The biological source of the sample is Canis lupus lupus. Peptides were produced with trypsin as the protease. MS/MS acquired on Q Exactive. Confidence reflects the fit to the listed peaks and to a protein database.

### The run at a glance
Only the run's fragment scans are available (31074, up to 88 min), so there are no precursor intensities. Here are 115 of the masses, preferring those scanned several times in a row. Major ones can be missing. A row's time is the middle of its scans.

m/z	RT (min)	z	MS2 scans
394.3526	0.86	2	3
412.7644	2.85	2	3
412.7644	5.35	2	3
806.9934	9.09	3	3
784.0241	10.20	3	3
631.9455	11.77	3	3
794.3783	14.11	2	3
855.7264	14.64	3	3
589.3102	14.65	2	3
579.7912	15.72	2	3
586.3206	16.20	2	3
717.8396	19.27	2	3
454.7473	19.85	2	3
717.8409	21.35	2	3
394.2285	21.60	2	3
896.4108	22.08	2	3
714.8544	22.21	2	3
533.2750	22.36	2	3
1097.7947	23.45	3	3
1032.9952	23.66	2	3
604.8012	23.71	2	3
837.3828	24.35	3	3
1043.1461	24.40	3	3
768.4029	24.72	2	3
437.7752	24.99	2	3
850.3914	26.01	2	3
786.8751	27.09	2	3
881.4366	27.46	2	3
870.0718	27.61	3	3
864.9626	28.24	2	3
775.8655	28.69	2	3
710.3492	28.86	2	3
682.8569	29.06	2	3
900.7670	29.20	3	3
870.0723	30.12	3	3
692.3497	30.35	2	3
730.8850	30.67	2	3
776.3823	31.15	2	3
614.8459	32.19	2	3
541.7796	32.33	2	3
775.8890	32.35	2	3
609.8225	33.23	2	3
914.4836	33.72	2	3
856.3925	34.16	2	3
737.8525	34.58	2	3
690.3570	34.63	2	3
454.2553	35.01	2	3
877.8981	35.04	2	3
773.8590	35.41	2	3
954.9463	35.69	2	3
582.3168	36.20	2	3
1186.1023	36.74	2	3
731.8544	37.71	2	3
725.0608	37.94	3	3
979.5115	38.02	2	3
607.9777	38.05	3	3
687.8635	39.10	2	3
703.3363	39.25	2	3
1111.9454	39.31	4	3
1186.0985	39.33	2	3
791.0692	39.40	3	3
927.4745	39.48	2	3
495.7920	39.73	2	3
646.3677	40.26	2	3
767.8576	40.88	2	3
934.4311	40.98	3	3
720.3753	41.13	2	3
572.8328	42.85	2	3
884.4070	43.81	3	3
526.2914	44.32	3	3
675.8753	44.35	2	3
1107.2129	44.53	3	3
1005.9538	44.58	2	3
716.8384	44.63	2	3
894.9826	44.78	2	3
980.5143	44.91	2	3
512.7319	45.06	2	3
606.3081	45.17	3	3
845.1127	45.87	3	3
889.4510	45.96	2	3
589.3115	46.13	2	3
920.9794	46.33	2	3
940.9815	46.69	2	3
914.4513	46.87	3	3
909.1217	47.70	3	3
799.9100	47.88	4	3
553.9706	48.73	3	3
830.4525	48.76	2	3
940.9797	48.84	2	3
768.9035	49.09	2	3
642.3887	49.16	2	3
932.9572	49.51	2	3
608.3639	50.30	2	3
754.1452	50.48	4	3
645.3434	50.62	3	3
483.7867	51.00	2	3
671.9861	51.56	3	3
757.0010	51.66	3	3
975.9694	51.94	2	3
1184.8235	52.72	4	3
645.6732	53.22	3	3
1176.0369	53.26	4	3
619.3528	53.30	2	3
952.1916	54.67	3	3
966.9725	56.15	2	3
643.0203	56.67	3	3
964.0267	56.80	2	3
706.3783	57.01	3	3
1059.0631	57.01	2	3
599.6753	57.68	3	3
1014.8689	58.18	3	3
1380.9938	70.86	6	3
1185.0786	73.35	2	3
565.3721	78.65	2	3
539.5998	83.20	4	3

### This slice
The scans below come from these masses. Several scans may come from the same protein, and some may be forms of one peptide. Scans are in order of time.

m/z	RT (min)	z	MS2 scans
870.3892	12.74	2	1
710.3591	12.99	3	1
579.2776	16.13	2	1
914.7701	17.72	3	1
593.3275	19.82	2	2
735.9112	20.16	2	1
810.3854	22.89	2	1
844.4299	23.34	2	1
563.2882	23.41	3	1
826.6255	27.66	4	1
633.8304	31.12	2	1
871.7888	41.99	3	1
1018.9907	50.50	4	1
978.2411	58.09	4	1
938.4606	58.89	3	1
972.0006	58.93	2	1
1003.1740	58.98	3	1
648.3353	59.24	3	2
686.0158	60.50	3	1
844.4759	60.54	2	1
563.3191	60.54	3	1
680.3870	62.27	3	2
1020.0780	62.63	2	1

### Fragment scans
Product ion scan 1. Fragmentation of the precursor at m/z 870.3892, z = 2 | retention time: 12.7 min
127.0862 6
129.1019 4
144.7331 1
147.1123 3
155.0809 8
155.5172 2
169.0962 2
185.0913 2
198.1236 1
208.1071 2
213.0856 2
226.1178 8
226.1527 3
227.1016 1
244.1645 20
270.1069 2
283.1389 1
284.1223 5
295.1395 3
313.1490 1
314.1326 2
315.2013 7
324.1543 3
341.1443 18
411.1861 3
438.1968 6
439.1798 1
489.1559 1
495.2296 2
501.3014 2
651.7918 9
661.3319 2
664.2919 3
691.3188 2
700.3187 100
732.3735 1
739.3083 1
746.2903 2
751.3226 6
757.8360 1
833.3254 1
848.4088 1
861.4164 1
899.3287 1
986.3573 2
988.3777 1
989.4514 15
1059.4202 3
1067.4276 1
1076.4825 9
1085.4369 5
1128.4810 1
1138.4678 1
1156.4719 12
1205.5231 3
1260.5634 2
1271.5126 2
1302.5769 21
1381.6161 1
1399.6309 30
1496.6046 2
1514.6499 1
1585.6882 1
Proposed peptide: GPADPPESPC[+57.0215]AC[+57.0215]SVAPK
How sure: secure, 99%
Fragment annotation:
700.3187 y13++
1399.6309 y13
1302.5769 y12
244.1645 y2
341.1443 b4
989.4514 y9
1076.4825 y10
651.7918 y12++
226.1178 b3
155.0809 b2
315.2013 y3
127.0862 a2
438.1968 b5
751.3226 b8
284.1223 internal PAD
129.1019 y1-H2O
1205.5231 y11
324.1543 internal PPE
147.1123 y1
411.1861 internal PPES
226.1527 y2-H2O
664.2919 b7
1496.6046 b15
691.3188 y13-H2O++
661.3319 y6
169.0962 internal PA
495.2296 y9++
501.3014 y5
208.1071 b3-H2O
213.0856 internal DP
185.0913 internal SP
314.1326 internal PES
1514.6499 y14
439.1798 internal DPPE
227.1016 internal PE
757.8360 y14++
1585.6882 y15
489.1559 internal PC[+57.0215]AC[+57.0215]
732.3735 y7
198.1236 a3
1381.6161 y13-H2O
313.1490 a4

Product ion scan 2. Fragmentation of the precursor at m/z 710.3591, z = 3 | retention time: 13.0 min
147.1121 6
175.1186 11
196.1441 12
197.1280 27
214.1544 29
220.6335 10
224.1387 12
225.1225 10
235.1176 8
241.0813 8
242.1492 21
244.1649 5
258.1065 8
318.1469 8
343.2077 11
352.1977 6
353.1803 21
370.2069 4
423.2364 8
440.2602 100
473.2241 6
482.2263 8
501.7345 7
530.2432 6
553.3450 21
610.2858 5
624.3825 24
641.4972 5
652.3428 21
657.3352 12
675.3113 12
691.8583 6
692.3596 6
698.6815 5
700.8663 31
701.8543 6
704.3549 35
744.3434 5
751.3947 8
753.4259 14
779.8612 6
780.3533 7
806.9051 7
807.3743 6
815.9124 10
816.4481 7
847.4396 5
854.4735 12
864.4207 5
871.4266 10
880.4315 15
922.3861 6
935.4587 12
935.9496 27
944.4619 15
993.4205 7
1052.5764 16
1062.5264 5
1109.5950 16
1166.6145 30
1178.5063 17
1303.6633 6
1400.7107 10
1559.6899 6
Proposed peptide: QLQEETPHGGPTTEALPPAR
How sure: secure, 99%
Fragment annotation:
440.2602 y4
704.3549 precursor-H2O+++
700.8663 y14++
1166.6145 y12
214.1544 a2
935.9496 y18-NH3++
624.3825 y6
652.3428 y13++
353.1803 b3-NH3
553.3450 y5
242.1492 b2
1109.5950 y11
1052.5764 y10
944.4619 y18++
880.4315 y17++
753.4259 y7
224.1387 b2-H2O
854.4735 y8
935.4587 y18-H2O++
343.2077 y3
175.1186 y1
225.1225 b2-NH3
220.6335 y4++
871.4266 y17-H2O++
815.9124 y16++
1400.7107 y14
258.1065 internal QE
751.3947 y15++
423.2364 y4-NH3
482.2263 b8++
235.1176 internal PH
806.9051 y16-H2O++
501.7345 b9-H2O++
780.3533 b15-NH3++
692.3596 y14-NH3++
691.8583 y14-H2O++
352.1977 b3-H2O
473.2241 b8-H2O++
1559.6899 b15-NH3
1303.6633 y13
530.2432 b10-H2O++
779.8612 b15-H2O++
610.2858 b5-H2O
744.3434 b14-H2O++
370.2069 b3

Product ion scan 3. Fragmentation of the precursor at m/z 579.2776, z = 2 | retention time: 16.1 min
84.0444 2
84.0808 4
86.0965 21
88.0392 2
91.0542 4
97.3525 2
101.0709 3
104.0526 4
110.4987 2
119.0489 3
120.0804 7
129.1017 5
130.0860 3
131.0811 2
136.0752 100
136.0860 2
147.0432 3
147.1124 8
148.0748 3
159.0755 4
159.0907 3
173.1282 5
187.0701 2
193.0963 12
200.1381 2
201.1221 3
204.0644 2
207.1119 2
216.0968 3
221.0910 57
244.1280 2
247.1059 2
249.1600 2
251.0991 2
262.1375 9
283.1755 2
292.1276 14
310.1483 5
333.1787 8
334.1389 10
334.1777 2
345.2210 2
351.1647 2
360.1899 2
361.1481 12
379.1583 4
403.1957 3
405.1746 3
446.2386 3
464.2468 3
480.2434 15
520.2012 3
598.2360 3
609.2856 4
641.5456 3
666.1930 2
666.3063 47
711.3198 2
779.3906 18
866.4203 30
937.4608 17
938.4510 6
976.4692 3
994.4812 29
Proposed peptide: YGASIGEFADK
How sure: secure, 99%
Fragment annotation:
136.0752 imm(Y)
221.0910 b2
666.3063 y6
866.4203 y8
994.4812 y10
86.0965 imm(L/I)
779.3906 y7
937.4608 y9
480.2434 y4
292.1276 b3
193.0963 a2
361.1481 b4-H2O
334.1389 internal GEF
262.1375 y2
333.1787 y3
147.1124 y1
120.0804 imm(F)
129.1017 y1-H2O
173.1282 internal SI-CO
379.1583 b4
84.0808 imm(K-NH3)
609.2856 y5
159.0755 internal AS
405.1746 internal GEFA
216.0968 internal GAS
976.4692 y10-H2O
201.1221 internal SI
130.0860 y1-NH3
84.0444 imm(E-H2O)
351.1647 a4
88.0392 imm(D)
131.0811 internal AS-CO
187.0701 internal GE
244.1280 y2-H2O

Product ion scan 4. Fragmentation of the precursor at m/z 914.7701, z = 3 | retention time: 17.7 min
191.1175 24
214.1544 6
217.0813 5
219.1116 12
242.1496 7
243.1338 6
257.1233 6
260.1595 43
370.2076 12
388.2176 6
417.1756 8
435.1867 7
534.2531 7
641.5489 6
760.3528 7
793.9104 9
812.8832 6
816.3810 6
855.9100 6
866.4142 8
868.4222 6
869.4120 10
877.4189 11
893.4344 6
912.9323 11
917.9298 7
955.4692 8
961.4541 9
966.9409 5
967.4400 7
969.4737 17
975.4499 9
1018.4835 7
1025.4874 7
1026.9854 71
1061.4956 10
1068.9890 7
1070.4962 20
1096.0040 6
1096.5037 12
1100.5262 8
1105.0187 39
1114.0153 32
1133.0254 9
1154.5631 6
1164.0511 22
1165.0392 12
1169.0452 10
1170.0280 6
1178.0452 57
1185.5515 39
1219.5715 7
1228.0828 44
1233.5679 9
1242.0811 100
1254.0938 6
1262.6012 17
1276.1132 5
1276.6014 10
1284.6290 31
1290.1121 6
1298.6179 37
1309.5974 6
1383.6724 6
Proposed peptide: AFSEVPDRAPDGRPEEALDSSQQLQ
How sure: secure, 99%
Fragment annotation:
1242.0811 b23++
1026.9854 b19++
1178.0452 b22++
260.1595 y2
1105.0187 y20++
1185.5515 b11
1298.6179 b24++
1114.0153 b21++
191.1175 a2
1070.4962 b20++
969.4737 b18++
1262.6012 y23++
370.2076 y3-H2O
219.1116 b2
1096.5037 y20-NH3++
877.4189 b16++
912.9323 b17++
1061.4956 b20-H2O++
1169.0452 b22-H2O++
1233.5679 b23-NH3++
955.4692 b9-H2O
417.1756 b4-H2O
1100.5262 y10-H2O
534.2531 b5
1018.4835 b19-NH3++
242.1496 y2-H2O
435.1867 b4
243.1338 y2-NH3
257.1233 internal QQ
1096.0040 y20-H2O++
1254.0938 y23-NH3++
1290.1121 b24-NH3++
1154.5631 y21++
812.8832 b15++
388.2176 y3
217.0813 internal SE

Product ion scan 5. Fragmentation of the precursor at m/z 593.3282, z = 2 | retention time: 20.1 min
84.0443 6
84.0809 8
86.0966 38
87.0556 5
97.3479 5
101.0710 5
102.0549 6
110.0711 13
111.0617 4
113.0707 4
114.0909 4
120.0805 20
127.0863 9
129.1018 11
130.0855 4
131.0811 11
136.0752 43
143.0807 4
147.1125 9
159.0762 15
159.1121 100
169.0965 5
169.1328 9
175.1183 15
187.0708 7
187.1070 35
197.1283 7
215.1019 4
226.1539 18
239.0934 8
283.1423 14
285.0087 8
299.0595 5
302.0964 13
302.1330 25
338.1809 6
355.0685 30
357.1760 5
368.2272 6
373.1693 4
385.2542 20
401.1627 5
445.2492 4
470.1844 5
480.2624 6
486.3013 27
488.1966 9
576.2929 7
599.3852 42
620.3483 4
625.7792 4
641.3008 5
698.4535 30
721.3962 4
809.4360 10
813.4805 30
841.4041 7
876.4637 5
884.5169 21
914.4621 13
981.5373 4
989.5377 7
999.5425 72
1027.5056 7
Proposed peptide: SVDADVLTPIR
How sure: secure, 99%
Fragment annotation:
159.1121 a2
999.5425 y9
599.3852 y5
86.0966 imm(L/I)
187.1070 b2
813.4805 y7
698.4535 y6
486.3013 y4
302.1330 b3
884.5169 y8
385.2542 y3
175.1183 y1
159.0762 internal DA-CO
302.0964 internal DAD
488.1966 b5
187.0708 internal DA
368.2272 y3-NH3
470.1844 b5-H2O
401.1627 internal VDAD
169.0965 b2-H2O
215.1019 internal VD
373.1693 b4
981.5373 y9-H2O

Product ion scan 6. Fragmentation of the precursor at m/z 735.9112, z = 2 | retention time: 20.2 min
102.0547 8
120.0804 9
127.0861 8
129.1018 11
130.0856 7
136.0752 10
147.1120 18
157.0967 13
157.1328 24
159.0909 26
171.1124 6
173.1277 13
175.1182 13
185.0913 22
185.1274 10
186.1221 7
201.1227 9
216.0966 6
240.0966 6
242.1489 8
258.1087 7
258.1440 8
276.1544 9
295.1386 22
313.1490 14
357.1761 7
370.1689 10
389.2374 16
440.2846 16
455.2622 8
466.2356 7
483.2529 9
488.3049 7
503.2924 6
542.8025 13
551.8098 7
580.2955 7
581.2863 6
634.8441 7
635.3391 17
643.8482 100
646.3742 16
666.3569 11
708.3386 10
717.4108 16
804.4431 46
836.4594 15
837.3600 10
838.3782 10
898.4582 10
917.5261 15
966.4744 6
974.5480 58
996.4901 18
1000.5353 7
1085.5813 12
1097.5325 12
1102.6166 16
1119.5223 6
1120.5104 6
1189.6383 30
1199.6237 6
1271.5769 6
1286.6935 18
Proposed peptide: ALPSQGLSASAVLEK
How sure: secure, 99%
Fragment annotation:
643.8482 y13++
974.5480 y10
804.4431 y8
1189.6383 y12
157.1328 a2
185.0913 internal PS
295.1386 internal PSQ-H2O
147.1120 y1
1286.6935 y13
635.3391 y13-NH3++
389.2374 y3
717.4108 y7
646.3742 y6
917.5261 y9
313.1490 internal PSQ
173.1277 internal LS-CO
157.0967 internal PS-CO
542.8025 y11-H2O++
1085.5813 y11-NH3
129.1018 y1-H2O
370.1689 internal PSQG
185.1274 b2
276.1544 y2
201.1227 internal LS
483.2529 internal PSQGL
258.1440 y2-H2O
102.0547 imm(E)
488.3049 y4
634.8441 y13-H2O++
130.0856 y1-NH3
551.8098 y11++
171.1124 internal GL
216.0966 internal SQ

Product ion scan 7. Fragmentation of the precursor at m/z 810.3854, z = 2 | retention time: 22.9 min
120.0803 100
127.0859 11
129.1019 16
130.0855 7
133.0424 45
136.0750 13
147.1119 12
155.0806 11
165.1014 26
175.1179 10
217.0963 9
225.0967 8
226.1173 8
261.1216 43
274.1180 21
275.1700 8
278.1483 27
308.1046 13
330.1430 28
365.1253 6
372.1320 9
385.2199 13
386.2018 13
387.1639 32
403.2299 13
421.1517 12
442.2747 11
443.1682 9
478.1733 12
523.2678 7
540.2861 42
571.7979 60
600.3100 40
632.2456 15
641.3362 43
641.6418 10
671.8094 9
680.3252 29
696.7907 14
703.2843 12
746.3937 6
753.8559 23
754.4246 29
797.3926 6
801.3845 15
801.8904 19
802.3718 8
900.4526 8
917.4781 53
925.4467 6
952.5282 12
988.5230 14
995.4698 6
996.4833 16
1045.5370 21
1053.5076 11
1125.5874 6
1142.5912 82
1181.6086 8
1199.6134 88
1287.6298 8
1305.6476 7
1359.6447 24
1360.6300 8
Proposed peptide: [+42.0106]-AFC[+57.0215]GPGAYLTHQQK
How sure: secure, 99%
Fragment annotation:
120.0803 imm(F)
1199.6134 y11
1142.5912 y10
571.7979 y10++
917.4781 y7
133.0424 imm(C(cam))
261.1216 b2
641.3362 y5
540.2861 y4
600.3100 y11++
754.4246 y6
680.3252 y12++
1359.6447 y12
753.8559 y13++
1045.5370 y9
801.8904 precursor-H2O++ isotope
129.1019 y1-H2O
801.3845 precursor-H2O++
632.2456 b6
988.5230 y8
136.0750 imm(Y)
403.2299 y3
386.2018 y3-NH3
308.1046 internal FC[+57.0215]
385.2199 y3-H2O
478.1733 b4
703.2843 b7
421.1517 b3
147.1119 y1
127.0859 internal GP-CO
155.0806 internal GP
671.8094 y12-NH3++
372.1320 internal C[+57.0215]GPG
226.1173 internal PGA
1181.6086 y11-H2O
900.4526 y7-NH3
275.1700 y2
130.0855 y1-NH3
523.2678 y9++
365.1253 internal FC[+57.0215]G

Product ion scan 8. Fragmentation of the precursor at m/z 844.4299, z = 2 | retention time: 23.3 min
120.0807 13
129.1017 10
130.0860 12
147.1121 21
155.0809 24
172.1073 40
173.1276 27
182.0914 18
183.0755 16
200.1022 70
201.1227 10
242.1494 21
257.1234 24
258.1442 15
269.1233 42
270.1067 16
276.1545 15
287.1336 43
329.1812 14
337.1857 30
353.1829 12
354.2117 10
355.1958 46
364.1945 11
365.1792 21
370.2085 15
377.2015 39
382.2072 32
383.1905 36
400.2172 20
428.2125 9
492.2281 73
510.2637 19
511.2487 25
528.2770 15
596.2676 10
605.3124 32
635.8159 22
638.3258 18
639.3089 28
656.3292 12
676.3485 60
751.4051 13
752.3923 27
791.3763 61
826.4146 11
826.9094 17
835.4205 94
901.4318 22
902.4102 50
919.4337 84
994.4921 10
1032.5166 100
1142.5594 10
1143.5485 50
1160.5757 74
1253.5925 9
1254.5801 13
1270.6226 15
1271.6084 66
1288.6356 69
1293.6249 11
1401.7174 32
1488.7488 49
Proposed peptide: QASIQQIQDAIDTEK
How sure: secure, 99%
Fragment annotation:
1032.5166 y9
835.4205 precursor-H2O++
919.4337 y8
1160.5757 y10
492.2281 y4
200.1022 b2
1288.6356 y11
1271.6084 y11-NH3
791.3763 y7
676.3485 y6
902.4102 y8-NH3
1143.5485 y10-NH3
1488.7488 y13
287.1336 b3
269.1233 b3-H2O
172.1073 a2
377.2015 y3
383.1905 b4-NH3
605.3124 y5
382.2072 b4-H2O
1401.7174 y12
639.3089 b6-NH3
752.3923 b7-NH3
173.1276 internal SI-CO
511.2487 b5-NH3
257.1234 internal QQ
635.8159 y11-H2O++
242.1494 internal IQ
147.1121 y1
400.2172 b4
510.2637 b5-H2O
182.0914 b2-H2O
638.3258 b6-H2O
183.0755 b2-NH3
270.1067 b3-NH3
528.2770 b5
370.2085 internal IQQ
276.1545 y2
1270.6226 y11-H2O
258.1442 y2-H2O
329.1812 internal SIQ
751.4051 b7-H2O
130.0860 y1-NH3
656.3292 b6
201.1227 internal SI
994.4921 b9-H2O
1142.5594 y10-H2O
129.1017 y1-H2O
428.2125 internal IQDA

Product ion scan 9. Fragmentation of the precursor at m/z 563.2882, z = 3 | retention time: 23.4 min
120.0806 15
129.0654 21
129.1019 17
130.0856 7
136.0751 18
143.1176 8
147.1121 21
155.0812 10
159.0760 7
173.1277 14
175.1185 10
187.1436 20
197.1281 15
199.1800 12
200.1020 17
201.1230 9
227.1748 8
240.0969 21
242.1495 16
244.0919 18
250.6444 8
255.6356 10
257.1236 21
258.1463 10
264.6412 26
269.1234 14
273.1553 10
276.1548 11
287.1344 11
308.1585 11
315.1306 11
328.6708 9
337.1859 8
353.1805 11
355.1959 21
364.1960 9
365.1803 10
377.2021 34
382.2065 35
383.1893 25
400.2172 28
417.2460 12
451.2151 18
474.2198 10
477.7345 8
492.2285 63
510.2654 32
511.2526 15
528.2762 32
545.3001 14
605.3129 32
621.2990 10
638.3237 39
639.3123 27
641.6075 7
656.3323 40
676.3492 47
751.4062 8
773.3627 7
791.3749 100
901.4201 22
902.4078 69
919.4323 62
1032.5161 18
The same neutral mass as scan 8, at another charge and at about the same time. The peaks in common include scan 8's y2, y3, y4, y5, y6, y7, y8 and y9.
Proposed peptide: QASIQQIQDAIDTEK
How sure: secure, 99%
Fragment annotation:
791.3749 y7
902.4078 y8-NH3
492.2285 y4
919.4323 y8
676.3492 y6
656.3323 b6
638.3237 b6-H2O
382.2065 b4-H2O
377.2021 y3
510.2654 b5-H2O
528.2762 b5
605.3129 y5
400.2172 b4
639.3123 b6-NH3
383.1893 b4-NH3
901.4201 y8-H2O
257.1236 internal QQ
147.1121 y1
244.0919 internal QD
451.2151 y8-H2O++
1032.5161 y9
200.1020 b2
129.1019 y1-H2O
242.1495 internal IQ
511.2526 b5-NH3
269.1234 b3-H2O
173.1277 internal SI-CO
287.1344 b3
315.1306 internal QDA
276.1548 y2
258.1463 y2-H2O
474.2198 y4-H2O
201.1230 internal SI
751.4062 b7-H2O
159.0760 internal AS
130.0856 y1-NH3
773.3627 y7-H2O

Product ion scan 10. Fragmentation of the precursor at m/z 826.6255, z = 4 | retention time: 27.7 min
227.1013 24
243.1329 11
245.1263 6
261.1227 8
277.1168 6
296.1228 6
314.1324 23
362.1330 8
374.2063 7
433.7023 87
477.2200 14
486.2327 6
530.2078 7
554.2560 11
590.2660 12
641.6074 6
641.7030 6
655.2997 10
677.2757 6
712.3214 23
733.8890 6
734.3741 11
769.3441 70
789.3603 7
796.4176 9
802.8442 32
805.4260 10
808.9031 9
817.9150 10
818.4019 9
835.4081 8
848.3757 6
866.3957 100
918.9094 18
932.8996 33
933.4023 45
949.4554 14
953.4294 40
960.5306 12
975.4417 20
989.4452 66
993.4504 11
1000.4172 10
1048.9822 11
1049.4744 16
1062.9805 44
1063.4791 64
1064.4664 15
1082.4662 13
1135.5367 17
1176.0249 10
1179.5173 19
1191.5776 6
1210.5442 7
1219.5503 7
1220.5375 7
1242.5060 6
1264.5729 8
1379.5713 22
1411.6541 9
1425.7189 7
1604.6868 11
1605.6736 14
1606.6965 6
Proposed peptide: AAEEEFWHNQHPQPYIFPESPGGTSYER
How sure: secure, 99%
Fragment annotation:
866.3957 y8
433.7023 y8++
769.3441 y7
989.4452 b16++
1063.4791 b17++ isotope
933.4023 b15++ isotope
1062.9805 b17++
953.4294 y9
932.8996 b15++
802.8442 b13++
227.1013 internal PE
712.3214 y6
314.1324 internal PES
1379.5713 b11
1179.5173 y11
1064.4664 y10-H2O
477.2200 y9++
1082.4662 y10
590.2660 y11++
1604.6868 b13
554.2560 y4
1176.0249 b19++
655.2997 y5
1000.4172 b8
261.1227 internal PY
1219.5503 b20++
374.2063 internal PYI
1210.5442 b20-H2O++
530.2078 b5
277.1168 internal EF
1242.5060 b10
486.2327 internal PQPY
296.1228 internal PES-H2O
677.2757 b6
245.1263 internal FP
Likely co-fragmented peptide: IEFEWNTGTNVDTK (2+), giving b2 243.1329, y8 835.4081, y9 949.4554, y10 1135.5367, y11 1264.5729

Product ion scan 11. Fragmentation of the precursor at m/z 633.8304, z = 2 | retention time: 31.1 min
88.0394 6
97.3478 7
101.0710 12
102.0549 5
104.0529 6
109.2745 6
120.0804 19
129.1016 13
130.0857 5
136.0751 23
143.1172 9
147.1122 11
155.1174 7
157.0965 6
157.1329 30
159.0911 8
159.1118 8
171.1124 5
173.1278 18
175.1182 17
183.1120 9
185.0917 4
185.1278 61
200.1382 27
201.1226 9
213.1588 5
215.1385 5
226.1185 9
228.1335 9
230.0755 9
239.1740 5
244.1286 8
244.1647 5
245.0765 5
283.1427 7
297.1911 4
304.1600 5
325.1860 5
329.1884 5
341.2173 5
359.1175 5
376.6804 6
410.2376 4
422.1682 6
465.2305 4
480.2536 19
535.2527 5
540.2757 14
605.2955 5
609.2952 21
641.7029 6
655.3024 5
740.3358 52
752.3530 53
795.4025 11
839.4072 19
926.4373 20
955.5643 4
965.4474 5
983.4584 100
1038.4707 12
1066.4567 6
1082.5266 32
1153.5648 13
Proposed peptide: LAVGSVMESAFR
How sure: secure, 99%
Fragment annotation:
983.4584 y9
185.1278 b2
740.3358 y6
1082.5266 y10
157.1329 a2
609.2952 y5
926.4373 y8
839.4072 y7
120.0804 imm(F)
480.2536 y4
175.1182 y1
1153.5648 y11
129.1016 internal VG-CO
228.1335 internal AVG
143.1172 internal AV-CO
226.1185 internal VGS-H2O
244.1286 internal VGS
104.0529 imm(M)
157.0965 internal VG
102.0549 imm(E)
171.1124 internal AV
965.4474 y9-H2O
341.2173 b4
410.2376 b5-H2O

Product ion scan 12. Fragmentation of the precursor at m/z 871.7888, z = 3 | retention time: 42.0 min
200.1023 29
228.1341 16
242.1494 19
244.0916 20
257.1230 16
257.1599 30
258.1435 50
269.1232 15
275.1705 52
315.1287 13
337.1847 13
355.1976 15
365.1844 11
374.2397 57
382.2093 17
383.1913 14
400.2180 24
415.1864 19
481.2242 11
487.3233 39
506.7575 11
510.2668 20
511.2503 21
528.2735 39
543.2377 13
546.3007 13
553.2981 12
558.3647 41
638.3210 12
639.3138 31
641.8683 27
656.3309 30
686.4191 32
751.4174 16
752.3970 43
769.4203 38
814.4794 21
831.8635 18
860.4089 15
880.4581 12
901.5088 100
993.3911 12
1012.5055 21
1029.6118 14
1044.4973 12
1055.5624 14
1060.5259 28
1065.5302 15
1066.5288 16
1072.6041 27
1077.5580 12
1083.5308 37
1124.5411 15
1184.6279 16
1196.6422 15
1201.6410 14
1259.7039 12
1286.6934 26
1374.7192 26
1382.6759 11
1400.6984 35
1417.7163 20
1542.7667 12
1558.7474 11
Relative to scan 8, the neutral mass is about 925.50 Da heavier. Recurring here: scan 8's b2, b4, b5 and b6. Moved by the same mass: that scan's y1 to 1072.6041 (y9 here), y2 to 1201.6410 (y10 here), y4 to 1417.7163 (y12 here).
Proposed peptide: QASIQQIQDAIDTEK[+43.0058]SQQALVQK
How sure: probable, 90%
Fragment annotation:
901.5088 y8
374.2397 y3
275.1705 y2
258.1435 y2-NH3
752.3970 b7-NH3
558.3647 y5
528.2735 b5
487.3233 y4
769.4203 b7
1083.5308 b10
1400.6984 y12-NH3
686.4191 y6
639.3138 b6-NH3
257.1599 y2-H2O
656.3309 b6
200.1023 b2
1072.6041 y9
400.2180 b4
1012.5055 b9
814.4794 y7
511.2503 b5-NH3
244.0916 internal QD
1417.7163 y12
510.2668 b5-H2O
242.1494 internal IQ
382.2093 b4-H2O
257.1230 internal QQ
1066.5288 b10-NH3
1184.6279 y10-NH3
228.1341 internal VQ
751.4174 b7-H2O
1196.6422 b11
269.1232 b3-H2O
1065.5302 b10-H2O
1201.6410 y10
383.1913 b4-NH3
315.1287 internal QDA
638.3210 b6-H2O
880.4581 b8-NH3

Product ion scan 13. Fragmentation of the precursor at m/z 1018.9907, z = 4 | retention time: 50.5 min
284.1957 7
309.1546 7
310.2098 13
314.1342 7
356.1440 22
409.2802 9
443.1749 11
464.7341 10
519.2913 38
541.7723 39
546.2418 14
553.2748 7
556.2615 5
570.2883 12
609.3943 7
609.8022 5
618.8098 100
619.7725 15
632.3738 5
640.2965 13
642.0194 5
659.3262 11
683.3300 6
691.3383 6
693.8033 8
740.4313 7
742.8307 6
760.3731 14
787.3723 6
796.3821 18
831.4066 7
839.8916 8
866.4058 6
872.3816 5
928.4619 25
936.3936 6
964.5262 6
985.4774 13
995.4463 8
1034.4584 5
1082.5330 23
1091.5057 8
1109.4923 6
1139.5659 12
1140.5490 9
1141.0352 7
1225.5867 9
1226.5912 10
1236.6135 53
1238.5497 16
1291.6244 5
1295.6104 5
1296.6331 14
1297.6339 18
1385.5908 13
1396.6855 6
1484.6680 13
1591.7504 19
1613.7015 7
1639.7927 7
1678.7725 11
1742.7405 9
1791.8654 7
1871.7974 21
Proposed peptide: SGAHSLSPEENEFVEEEPVLVLSPEEPGPGPATINC[+57.0215]PR picked at isotope +2
How sure: secure, 99%
Fragment annotation:
618.8098 y12++
1236.6135 y12
541.7723 y10++
928.4619 y8
1082.5330 y10
356.1440 internal PEE
1871.7974 b17
1591.7504 y15
796.3821 y15++
1238.5497 b12
619.7725 b12++
760.3731 y6
546.2418 y4
1484.6680 b14
640.2965 b7
985.4774 y9
1385.5908 b13
310.2098 internal PVL
570.2883 y11++
1139.5659 y11
1678.7725 y16
659.3262 y5
443.1749 internal SPEE
464.7341 y8++
1140.5490 b21++
409.2802 internal PVLV
1742.7405 b16
995.4463 b10
839.8916 y16++
1613.7015 b15
1791.8654 y17
309.1546 internal PGPG
553.2748 b6
609.3943 internal PVLVLS
831.4066 y7
314.1342 internal SPE
866.4058 b9
683.3300 y13++
936.3936 b17++
787.3723 y15-H2O++
742.8307 b14++
1109.4923 b11
1034.4584 b19++
609.8022 y12-H2O++

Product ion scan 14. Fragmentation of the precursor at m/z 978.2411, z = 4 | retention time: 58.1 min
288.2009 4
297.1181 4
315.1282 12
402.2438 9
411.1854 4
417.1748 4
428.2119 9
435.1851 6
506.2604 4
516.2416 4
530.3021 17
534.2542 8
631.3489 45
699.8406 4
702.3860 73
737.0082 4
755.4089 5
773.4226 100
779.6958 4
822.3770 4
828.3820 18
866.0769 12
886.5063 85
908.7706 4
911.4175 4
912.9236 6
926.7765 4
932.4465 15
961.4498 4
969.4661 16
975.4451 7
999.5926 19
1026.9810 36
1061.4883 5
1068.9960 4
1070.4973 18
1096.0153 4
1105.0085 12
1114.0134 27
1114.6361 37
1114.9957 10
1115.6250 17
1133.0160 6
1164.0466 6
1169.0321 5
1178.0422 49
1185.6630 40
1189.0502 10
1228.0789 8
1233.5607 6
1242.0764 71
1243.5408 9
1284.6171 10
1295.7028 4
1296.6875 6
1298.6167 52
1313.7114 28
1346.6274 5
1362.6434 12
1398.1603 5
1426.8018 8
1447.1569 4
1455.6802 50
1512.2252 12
Proposed peptide: AFSEVPDRAPDGRPEEALDSSQQLQADILAATQNLR picked at isotope +1
How sure: secure, 99%
Fragment annotation:
773.4226 y7
886.5063 y8
702.3860 y6
1242.0764 b23++
1298.6167 b24++
1455.6802 b27++
1178.0422 b22++
631.3489 y5
1185.6630 y11
1026.9810 b19++
1313.7114 y12
1114.0134 b21++
999.5926 y9
1070.4973 b20++
828.3820 b23+++
530.3021 y4
969.4661 b18++
932.4465 b26+++
1362.6434 b25++
1512.2252 b28++
315.1282 internal QAD
866.0769 b24+++
1105.0085 b21-H2O++
428.2119 internal LQAD
402.2438 y3
1426.8018 y13
534.2542 b5
912.9236 b17++
1233.5607 b23-NH3++
1296.6875 y12-NH3
435.1851 b4
1169.0321 b22-H2O++
1061.4883 b20-H2O++
755.4089 y7-H2O
1398.1603 b26++
417.1748 b4-H2O
699.8406 b13++
908.7706 b25+++
1447.1569 b27-NH3++
1295.7028 y12-H2O
516.2416 b5-H2O
506.2604 a5
288.2009 y2

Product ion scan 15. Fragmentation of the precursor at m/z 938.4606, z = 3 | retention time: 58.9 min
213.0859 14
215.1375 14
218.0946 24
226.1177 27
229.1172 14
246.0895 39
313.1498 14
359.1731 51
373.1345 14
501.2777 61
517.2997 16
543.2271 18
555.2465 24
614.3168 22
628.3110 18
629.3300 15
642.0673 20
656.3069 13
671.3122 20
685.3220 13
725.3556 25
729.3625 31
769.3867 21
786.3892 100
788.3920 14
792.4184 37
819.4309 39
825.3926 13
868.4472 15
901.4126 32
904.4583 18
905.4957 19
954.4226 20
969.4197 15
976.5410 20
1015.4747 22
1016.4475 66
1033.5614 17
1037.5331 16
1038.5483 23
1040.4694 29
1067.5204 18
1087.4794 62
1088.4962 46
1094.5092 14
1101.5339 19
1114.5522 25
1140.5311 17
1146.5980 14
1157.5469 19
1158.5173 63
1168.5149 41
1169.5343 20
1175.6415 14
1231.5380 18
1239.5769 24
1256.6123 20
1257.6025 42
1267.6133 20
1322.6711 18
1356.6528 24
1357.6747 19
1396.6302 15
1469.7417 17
Proposed peptide: NMITGTAPLDGC[+57.0215]ILVVAAN[+0.9840]DGPMPQTR
How sure: secure, 99%
Fragment annotation:
786.3892 b8
1016.4475 y9
1158.5173 y11
1087.4794 y10
501.2777 y4
359.1731 b3
1257.6025 y12
246.0895 b2
901.4126 y8
729.3625 y6
226.1177 internal PQ
1239.5769 y12-H2O
1356.6528 y13
218.0946 a2
614.3168 y5-H2O
671.3122 b7-H2O
1231.5380 b12
1469.7417 y14
215.1375 internal IT
229.1172 internal LD
373.1345 internal AAN[+0.9840]D
656.3069 internal PLDGC[+57.0215]I

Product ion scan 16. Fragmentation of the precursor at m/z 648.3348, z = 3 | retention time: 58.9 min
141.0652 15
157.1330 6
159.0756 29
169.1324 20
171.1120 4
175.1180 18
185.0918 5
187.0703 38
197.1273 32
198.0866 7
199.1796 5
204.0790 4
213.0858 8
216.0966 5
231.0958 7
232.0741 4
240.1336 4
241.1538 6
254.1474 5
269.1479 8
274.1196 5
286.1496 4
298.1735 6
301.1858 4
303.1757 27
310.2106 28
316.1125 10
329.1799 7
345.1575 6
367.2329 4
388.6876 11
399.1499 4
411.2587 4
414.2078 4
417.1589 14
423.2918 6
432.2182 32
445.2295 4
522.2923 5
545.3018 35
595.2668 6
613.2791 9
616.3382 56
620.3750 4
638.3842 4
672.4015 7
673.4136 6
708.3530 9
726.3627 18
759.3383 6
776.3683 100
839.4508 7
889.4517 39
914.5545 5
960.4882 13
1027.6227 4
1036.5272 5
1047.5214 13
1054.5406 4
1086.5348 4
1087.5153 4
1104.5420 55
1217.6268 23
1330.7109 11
Proposed peptide: GEETPVIIGSALC[+57.0215]ALEQR
How sure: secure, 99%
Fragment annotation:
776.3683 y6
616.3382 y5
1104.5420 y10
889.4517 y7
187.0703 b2
545.3018 y4
197.1273 internal PV
432.2182 y3
159.0756 a2
310.2106 internal PVI
303.1757 y2
1217.6268 y11
169.1324 internal PV-CO
726.3627 b7
175.1180 y1
417.1589 b4
960.4882 y8
1047.5214 y9
1330.7109 y12
388.6876 y6++
316.1125 b3
708.3530 b7-H2O
613.2791 b6
213.0858 internal ET-H2O
839.4508 b8
231.0958 internal ET
198.0866 internal GSA-H2O
329.1799 internal IGSA
759.3383 y6-NH3
298.1735 internal TPV
345.1575 internal ALC[+57.0215]
423.2918 internal PVII
595.2668 b6-H2O
1036.5272 b11-H2O
216.0966 internal GSA
274.1196 internal LC[+57.0215]
1086.5348 y10-H2O
411.2587 internal TPVI
286.1496 y2-NH3
399.1499 b4-H2O
1054.5406 b11
204.0790 internal C[+57.0215]A-CO
445.2295 y7++
1087.5153 y10-NH3
414.2078 y3-H2O
171.1120 internal IG
232.0741 internal C[+57.0215]A

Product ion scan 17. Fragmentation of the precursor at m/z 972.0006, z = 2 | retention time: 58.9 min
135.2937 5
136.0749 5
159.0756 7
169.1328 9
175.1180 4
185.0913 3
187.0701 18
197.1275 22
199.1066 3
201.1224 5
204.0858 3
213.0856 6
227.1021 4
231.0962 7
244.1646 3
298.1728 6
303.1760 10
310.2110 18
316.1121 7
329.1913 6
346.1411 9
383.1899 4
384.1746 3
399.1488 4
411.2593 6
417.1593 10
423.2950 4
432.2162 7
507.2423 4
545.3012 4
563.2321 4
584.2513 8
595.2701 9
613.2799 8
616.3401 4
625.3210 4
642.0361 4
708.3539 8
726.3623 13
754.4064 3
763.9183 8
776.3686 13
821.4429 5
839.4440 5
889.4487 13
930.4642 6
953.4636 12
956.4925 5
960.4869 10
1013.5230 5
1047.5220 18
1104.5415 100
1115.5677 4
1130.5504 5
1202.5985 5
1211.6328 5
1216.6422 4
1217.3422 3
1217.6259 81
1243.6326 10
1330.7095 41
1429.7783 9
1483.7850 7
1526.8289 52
The same neutral mass as scan 16, in a different charge state and at about the same time. The peaks in common include that scan's y5, y6, y7, y8, y9, y10, y11 and y12.
Proposed peptide: GEETPVIIGSALC[+57.0215]ALEQR
How sure: secure, 99%
Fragment annotation:
1104.5415 y10
1217.6259 y11
1526.8289 y14
1330.7095 y12
197.1275 internal PV
1047.5220 y9
310.2110 internal PVI
187.0701 b2
776.3686 y6
889.4487 y7
726.3623 b7
960.4869 y8
303.1760 y2
417.1593 b4
169.1328 internal PV-CO
1429.7783 y13
595.2701 b6-H2O
763.9183 y14++
613.2799 b6
708.3539 b7-H2O
231.0962 internal ET
159.0756 a2
432.2162 y3
316.1121 b3
411.2593 internal TPVI
213.0856 internal ET-H2O
298.1728 internal TPV
839.4440 b8
821.4429 b8-H2O
423.2950 internal PVII
399.1488 b4-H2O
175.1180 y1
545.3012 y4
616.3401 y5
199.1066 internal TP

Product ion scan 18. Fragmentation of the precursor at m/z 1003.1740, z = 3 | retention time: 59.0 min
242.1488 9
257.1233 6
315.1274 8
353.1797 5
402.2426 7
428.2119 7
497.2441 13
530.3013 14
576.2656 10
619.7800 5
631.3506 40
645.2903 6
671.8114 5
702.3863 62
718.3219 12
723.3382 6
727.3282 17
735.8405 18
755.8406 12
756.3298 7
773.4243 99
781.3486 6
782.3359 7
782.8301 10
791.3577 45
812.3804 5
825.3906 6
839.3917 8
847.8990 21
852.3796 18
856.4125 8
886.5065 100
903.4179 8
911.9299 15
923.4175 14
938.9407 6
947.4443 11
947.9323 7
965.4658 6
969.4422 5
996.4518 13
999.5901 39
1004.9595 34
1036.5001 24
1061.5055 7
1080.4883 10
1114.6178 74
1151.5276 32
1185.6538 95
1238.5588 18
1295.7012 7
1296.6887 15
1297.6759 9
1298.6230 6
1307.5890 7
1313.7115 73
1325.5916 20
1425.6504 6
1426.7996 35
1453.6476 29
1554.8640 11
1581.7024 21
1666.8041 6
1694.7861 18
Proposed peptide: APDGRPEEALDSSQQLQADILAATQNLR
How sure: secure, 99%
Fragment annotation:
886.5065 y8
773.4243 y7
1185.6538 y11
1114.6178 y10
1313.7115 y12
702.3863 y6
791.3577 b15++
631.3506 y5
999.5901 y9
1426.7996 y13
1004.9595 b19++
1151.5276 b11
1453.6476 b14
1036.5001 b10
1581.7024 b15
847.8990 b16++
1325.5916 b13
1694.7861 b16
1238.5588 b12
852.3796 b8
727.3282 b14++
1296.6887 y12-NH3
911.9299 b17++
530.3013 y4
923.4175 b9
996.4518 b19-NH3++
497.2441 b5
718.3219 b14-H2O++
947.4443 b18++
1554.8640 y14
576.2656 b11++
242.1488 internal QL
315.1274 internal QAD
839.3917 b16-NH3++
903.4179 b17-NH3++
1061.5055 b20++
402.2426 y3
1307.5890 b13-H2O
1295.7012 y12-H2O
428.2119 internal LQAD
1666.8041 a16
1425.6504 a14
723.3382 b7
257.1233 internal QQ
938.9407 b18-NH3++
619.7800 b12++

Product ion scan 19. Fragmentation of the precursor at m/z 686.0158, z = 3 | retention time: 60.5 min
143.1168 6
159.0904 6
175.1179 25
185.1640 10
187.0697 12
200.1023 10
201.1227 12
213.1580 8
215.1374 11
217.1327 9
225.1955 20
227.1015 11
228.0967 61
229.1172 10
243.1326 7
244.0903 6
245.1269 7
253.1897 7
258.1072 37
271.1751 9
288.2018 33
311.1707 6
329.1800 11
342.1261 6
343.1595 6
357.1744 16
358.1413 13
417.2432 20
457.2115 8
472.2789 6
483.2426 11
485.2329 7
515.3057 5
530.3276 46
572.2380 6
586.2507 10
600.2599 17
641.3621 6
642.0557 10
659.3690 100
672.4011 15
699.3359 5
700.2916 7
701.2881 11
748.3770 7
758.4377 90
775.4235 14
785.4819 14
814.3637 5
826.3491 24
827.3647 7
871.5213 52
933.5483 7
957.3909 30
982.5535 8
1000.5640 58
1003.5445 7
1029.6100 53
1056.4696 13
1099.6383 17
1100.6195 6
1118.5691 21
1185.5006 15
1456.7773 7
Proposed peptide: ADAVQDPEMVELVELEIR
How sure: secure, 99%
Fragment annotation:
659.3690 y5
758.4377 y6
1000.5640 y8
871.5213 y7
530.3276 y4
258.1072 b3
288.2018 y2
957.3909 b9
175.1179 y1
826.3491 b8
417.2432 y3
1099.6383 y9
600.2599 b6
357.1744 b4
1185.5006 b11
1056.4696 b10
358.1413 internal PEM
187.0697 b2
201.1227 internal VE-CO
329.1800 a4
215.1374 internal EL-CO
227.1015 internal PE
586.2507 internal PEMVE
229.1172 internal VE
185.1640 internal LV-CO
271.1751 y2-NH3
982.5535 y8-H2O
213.1580 internal LV
457.2115 internal PEMV
1456.7773 y12
243.1326 internal EL
485.2329 b5
641.3621 y5-H2O
343.1595 internal VQD
342.1261 internal DPE
244.0903 internal QD
699.3359 internal PEMVEL

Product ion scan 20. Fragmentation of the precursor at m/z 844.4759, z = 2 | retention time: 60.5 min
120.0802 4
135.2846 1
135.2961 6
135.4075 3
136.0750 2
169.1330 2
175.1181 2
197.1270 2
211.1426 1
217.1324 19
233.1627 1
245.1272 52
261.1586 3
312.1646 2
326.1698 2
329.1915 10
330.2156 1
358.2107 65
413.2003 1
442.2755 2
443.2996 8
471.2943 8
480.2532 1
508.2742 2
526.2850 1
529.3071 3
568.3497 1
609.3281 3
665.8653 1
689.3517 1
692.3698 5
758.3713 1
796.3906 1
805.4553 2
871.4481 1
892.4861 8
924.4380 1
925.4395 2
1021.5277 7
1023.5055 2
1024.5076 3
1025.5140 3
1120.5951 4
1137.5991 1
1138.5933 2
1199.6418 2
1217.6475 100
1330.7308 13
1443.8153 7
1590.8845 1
Proposed peptide: PFLLPVESIYSIPGR
How sure: secure, 99%
Fragment annotation:
1217.6475 y11
358.2107 b3
245.1272 b2
217.1324 a2
1330.7308 y12
329.1915 y3
443.2996 a4
892.4861 y8
471.2943 b4
1443.8153 y13
1021.5277 y9
692.3698 y6
1120.5951 y10
120.0802 imm(F)
529.3071 y5
261.1586 internal FL
609.3281 y11++
169.1330 internal PV-CO
805.4553 y7
175.1181 y1
1199.6418 y11-H2O
326.1698 internal PVE
197.1270 internal PV
136.0750 imm(Y)
442.2755 y4
312.1646 y3-NH3
233.1627 internal FL-CO
526.2850 internal PVESI
413.2003 internal PVES
568.3497 b5
665.8653 y12++
211.1426 internal LP
689.3517 internal PVESIY
1590.8845 y14
330.2156 a3

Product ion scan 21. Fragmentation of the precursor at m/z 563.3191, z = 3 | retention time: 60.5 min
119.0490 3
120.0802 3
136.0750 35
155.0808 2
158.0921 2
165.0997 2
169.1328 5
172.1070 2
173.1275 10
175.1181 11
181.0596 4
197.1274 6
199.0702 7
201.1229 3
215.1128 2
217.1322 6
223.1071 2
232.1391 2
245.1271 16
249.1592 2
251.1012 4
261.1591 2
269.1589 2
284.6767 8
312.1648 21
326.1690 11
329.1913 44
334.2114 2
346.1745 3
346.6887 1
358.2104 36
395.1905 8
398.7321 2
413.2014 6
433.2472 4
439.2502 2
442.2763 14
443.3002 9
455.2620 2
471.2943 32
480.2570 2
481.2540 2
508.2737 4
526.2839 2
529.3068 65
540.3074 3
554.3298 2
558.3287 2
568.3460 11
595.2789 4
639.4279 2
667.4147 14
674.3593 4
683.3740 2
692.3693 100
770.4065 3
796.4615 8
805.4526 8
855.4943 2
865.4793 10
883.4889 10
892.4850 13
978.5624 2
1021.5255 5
Same neutral mass as scan 20, at another charge and at about the same time. Recurring here: that scan's y1, y3, y4, y5, y6, y7, y8 and y9.
Proposed peptide: PFLLPVESIYSIPGR
How sure: secure, 99%
Fragment annotation:
692.3693 y6
529.3068 y5
329.1913 y3
358.2104 b3
136.0750 imm(Y)
471.2943 b4
312.1648 y3-NH3
245.1271 b2
442.2763 y4
667.4147 b6
892.4850 y8
326.1690 internal PVE
175.1181 y1
568.3460 b5
865.4793 b8-H2O
883.4889 b8
173.1275 internal SI-CO
443.3002 a4
796.4615 b7
805.4526 y7
217.1322 a2
413.2014 internal PVES
197.1274 internal PV
169.1328 internal PV-CO
1021.5255 y9
674.3593 y6-H2O
251.1012 internal YS
120.0802 imm(F)
201.1229 internal SI
165.0997 y3++
223.1071 internal YS-CO
232.1391 y2
439.2502 internal LPVE
158.0921 y1-NH3
261.1591 internal FL
855.4943 a8
978.5624 b9-H2O
526.2839 internal PVESI
155.0808 internal PG
215.1128 y2-NH3
346.6887 y6++

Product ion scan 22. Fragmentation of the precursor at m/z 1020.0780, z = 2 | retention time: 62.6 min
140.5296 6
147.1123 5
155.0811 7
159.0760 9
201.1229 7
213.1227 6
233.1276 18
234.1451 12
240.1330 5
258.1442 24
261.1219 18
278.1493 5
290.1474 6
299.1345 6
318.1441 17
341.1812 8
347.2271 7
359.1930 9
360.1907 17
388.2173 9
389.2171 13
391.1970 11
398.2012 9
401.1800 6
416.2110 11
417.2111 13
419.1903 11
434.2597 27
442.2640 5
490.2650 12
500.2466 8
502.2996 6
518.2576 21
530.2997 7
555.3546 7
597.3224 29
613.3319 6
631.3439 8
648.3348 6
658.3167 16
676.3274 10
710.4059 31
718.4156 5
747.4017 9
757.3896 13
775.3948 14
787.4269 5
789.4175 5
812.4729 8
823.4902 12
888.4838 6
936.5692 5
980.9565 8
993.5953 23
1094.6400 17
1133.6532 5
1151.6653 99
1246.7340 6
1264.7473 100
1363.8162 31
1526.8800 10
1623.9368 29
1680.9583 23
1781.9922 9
Proposed peptide: TGVTGPYVLGTGLILYSLSK
How sure: secure, 99%
Fragment annotation:
1264.7473 y12
1151.6653 y11
710.4059 y6
1363.8162 y13
597.3224 y5
1623.9368 y15
434.2597 y4
258.1442 b3
993.5953 y9
1680.9583 y16
233.1276 internal PY-CO
261.1219 internal PY
318.1441 internal GPY
1094.6400 y10
360.1907 internal PYV
658.3167 b7-H2O
775.3948 b8
757.3896 b8-H2O
417.2111 internal GPYV
823.4902 y7
234.1451 y2
416.2110 b5
419.1903 internal TGPY
1526.8800 y14
676.3274 b7
159.0760 b2
747.4017 a8
398.2012 b5-H2O
359.1930 b4
1781.9922 y17
388.2173 a5
631.3439 internal PYVLGT
812.4729 y15++
341.1812 b4-H2O
530.2997 internal PYVLG
347.2271 y3
201.1229 internal VT
155.0811 internal GP
1246.7340 y12-H2O
888.4838 b9
648.3348 a7
936.5692 y8
240.1330 b3-H2O
147.1123 y1
1133.6532 y11-H2O

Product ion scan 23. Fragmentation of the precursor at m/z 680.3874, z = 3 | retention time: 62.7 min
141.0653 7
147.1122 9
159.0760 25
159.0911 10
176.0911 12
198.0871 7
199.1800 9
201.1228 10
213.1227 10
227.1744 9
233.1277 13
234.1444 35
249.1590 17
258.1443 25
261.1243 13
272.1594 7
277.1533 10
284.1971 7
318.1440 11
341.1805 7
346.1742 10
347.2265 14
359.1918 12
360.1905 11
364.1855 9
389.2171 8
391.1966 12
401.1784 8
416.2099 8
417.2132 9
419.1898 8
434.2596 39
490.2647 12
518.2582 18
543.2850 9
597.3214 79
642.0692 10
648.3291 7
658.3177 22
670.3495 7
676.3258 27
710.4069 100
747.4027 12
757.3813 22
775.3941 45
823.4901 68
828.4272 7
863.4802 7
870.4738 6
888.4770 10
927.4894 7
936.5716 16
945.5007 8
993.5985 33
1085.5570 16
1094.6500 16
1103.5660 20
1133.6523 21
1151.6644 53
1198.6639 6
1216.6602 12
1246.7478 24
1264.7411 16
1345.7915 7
The same neutral mass as scan 22, in a different charge state and at about the same time. Recurring here: that scan's y5, y6, y7, y8, y9, y10, y11 and y12.
Proposed peptide: TGVTGPYVLGTGLILYSLSK
How sure: secure, 99%
Fragment annotation:
710.4069 y6
597.3214 y5
823.4901 y7
1151.6644 y11
775.3941 b8
434.2596 y4
234.1444 y2
993.5985 y9
676.3258 b7
159.0760 b2
258.1443 b3
1246.7478 y12-H2O
757.3813 b8-H2O
658.3177 b7-H2O
1133.6523 y11-H2O
1103.5660 b12
249.1590 internal LY-CO
936.5716 y8
1094.6500 y10
1264.7411 y12
1085.5570 b12-H2O
347.2265 y3
233.1277 internal PY-CO
261.1243 internal PY
747.4027 a8
1216.6602 b13
359.1918 b4
360.1905 internal PYV
318.1440 internal GPY
277.1533 internal LY
346.1742 internal LYS-H2O
888.4770 b9
201.1228 internal VT
227.1744 internal LI
199.1800 internal LI-CO
364.1855 internal LYS
417.2132 internal GPYV
147.1122 y1
419.1898 internal TGPY
945.5007 b10
416.2099 b5
341.1805 b4-H2O
272.1594 internal LGT
927.4894 b10-H2O
648.3291 a7
141.0653 b2-H2O
284.1971 internal GLI
1345.7915 y13-H2O
870.4738 b9-H2O

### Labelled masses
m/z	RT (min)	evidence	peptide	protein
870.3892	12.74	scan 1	GPADPPESPC[+57.0215]AC[+57.0215]SVAPK	Transmembrane protein 119 (A0A8C0PN33)
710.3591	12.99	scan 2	QLQEETPHGGPTTEALPPAR	NADH dehydrogenase [ubiquinone] 1 beta subcomplex subunit 9 (A0A8C0MZL4)
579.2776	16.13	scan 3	YGASIGEFADK	ATP synthase subunit b (A0A8C0NL71)
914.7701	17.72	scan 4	AFSEVPDRAPDGRPEEALDSSQQLQ	Transmembrane protein 119 (A0A8C0PN33)
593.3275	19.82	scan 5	SVDADVLTPIR	PODN
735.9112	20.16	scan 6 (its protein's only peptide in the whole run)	ALPSQGLSASAVLEK	SGPL1 (rests on one peptide)
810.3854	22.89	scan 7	[+42.0106]-AFC[+57.0215]GPGAYLTHQQK	NADH dehydrogenase [ubiquinone] 1 beta subcomplex subunit 9 (A0A8C0MZL4)
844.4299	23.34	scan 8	QASIQQIQDAIDTEK	ATP synthase subunit b (A0A8C0NL71)
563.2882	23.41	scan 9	QASIQQIQDAIDTEK	ATP synthase subunit b (A0A8C0NL71)
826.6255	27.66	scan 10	AAEEEFWHNQHPQPYIFPESPGGTSYER	NADH dehydrogenase [ubiquinone] 1 beta subcomplex subunit 9 (A0A8C0MZL4)
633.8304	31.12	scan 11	LAVGSVMESAFR	PODN
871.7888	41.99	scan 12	QASIQQIQDAIDTEK[+43.0058]SQQALVQK	ATP synthase subunit b (A0A8C0NL71)
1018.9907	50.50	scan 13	SGAHSLSPEENEFVEEEPVLVLSPEEPGPGPATINC[+57.0215]PR picked at isotope +2	PODN
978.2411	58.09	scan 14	AFSEVPDRAPDGRPEEALDSSQQLQADILAATQNLR picked at isotope +1	Transmembrane protein 119 (A0A8C0PN33)
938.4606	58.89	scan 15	NMITGTAPLDGC[+57.0215]ILVVAAN[+0.9840]DGPMPQTR	TUFM
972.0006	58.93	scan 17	GEETPVIIGSALC[+57.0215]ALEQR	TUFM
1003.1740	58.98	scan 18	APDGRPEEALDSSQQLQADILAATQNLR	Transmembrane protein 119 (A0A8C0PN33)
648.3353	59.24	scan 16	GEETPVIIGSALC[+57.0215]ALEQR	TUFM
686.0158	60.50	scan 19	ADAVQDPEMVELVELEIR	TUFM
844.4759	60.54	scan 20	PFLLPVESIYSIPGR	TUFM
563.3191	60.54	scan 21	PFLLPVESIYSIPGR	TUFM
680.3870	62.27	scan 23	TGVTGPYVLGTGLILYSLSK	ATP synthase subunit b (A0A8C0NL71)
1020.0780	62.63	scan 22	TGVTGPYVLGTGLILYSLSK	ATP synthase subunit b (A0A8C0NL71)

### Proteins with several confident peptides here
- Scans 1, 4, 14 and 18: 4 peptides of Transmembrane protein 119 (A0A8C0PN33). These scans cover residues 268-303 and 384-400 of its 401 residues.
- Scans 2, 7 and 10: 3 peptides of NADH dehydrogenase [ubiquinone] 1 beta subcomplex subunit 9 (A0A8C0MZL4). These scans cover residues 56-69, 120-147 and 193-212 of its 233 residues.
- Scans 3, 8, 9, 12, 22 and 23: 4 peptides of ATP synthase subunit b (LOC119872230, A0A8C0NL71). These scans cover residues 71-90, 116-126 and 140-162 of its 256 residues.
- Scans 5, 11 and 13: 3 peptides of Podocan (PODN, A0A8C0MCL0). These scans cover residues 85-122, 375-385 and 610-621 of its 666 residues.
- Scans 15, 16, 17, 19, 20 and 21: 4 peptides of Elongation factor Tu (TUFM, A0A8C0PZN9). These scans cover residues 139-165, 186-203, 213-230 and 260-274 of its 455 residues.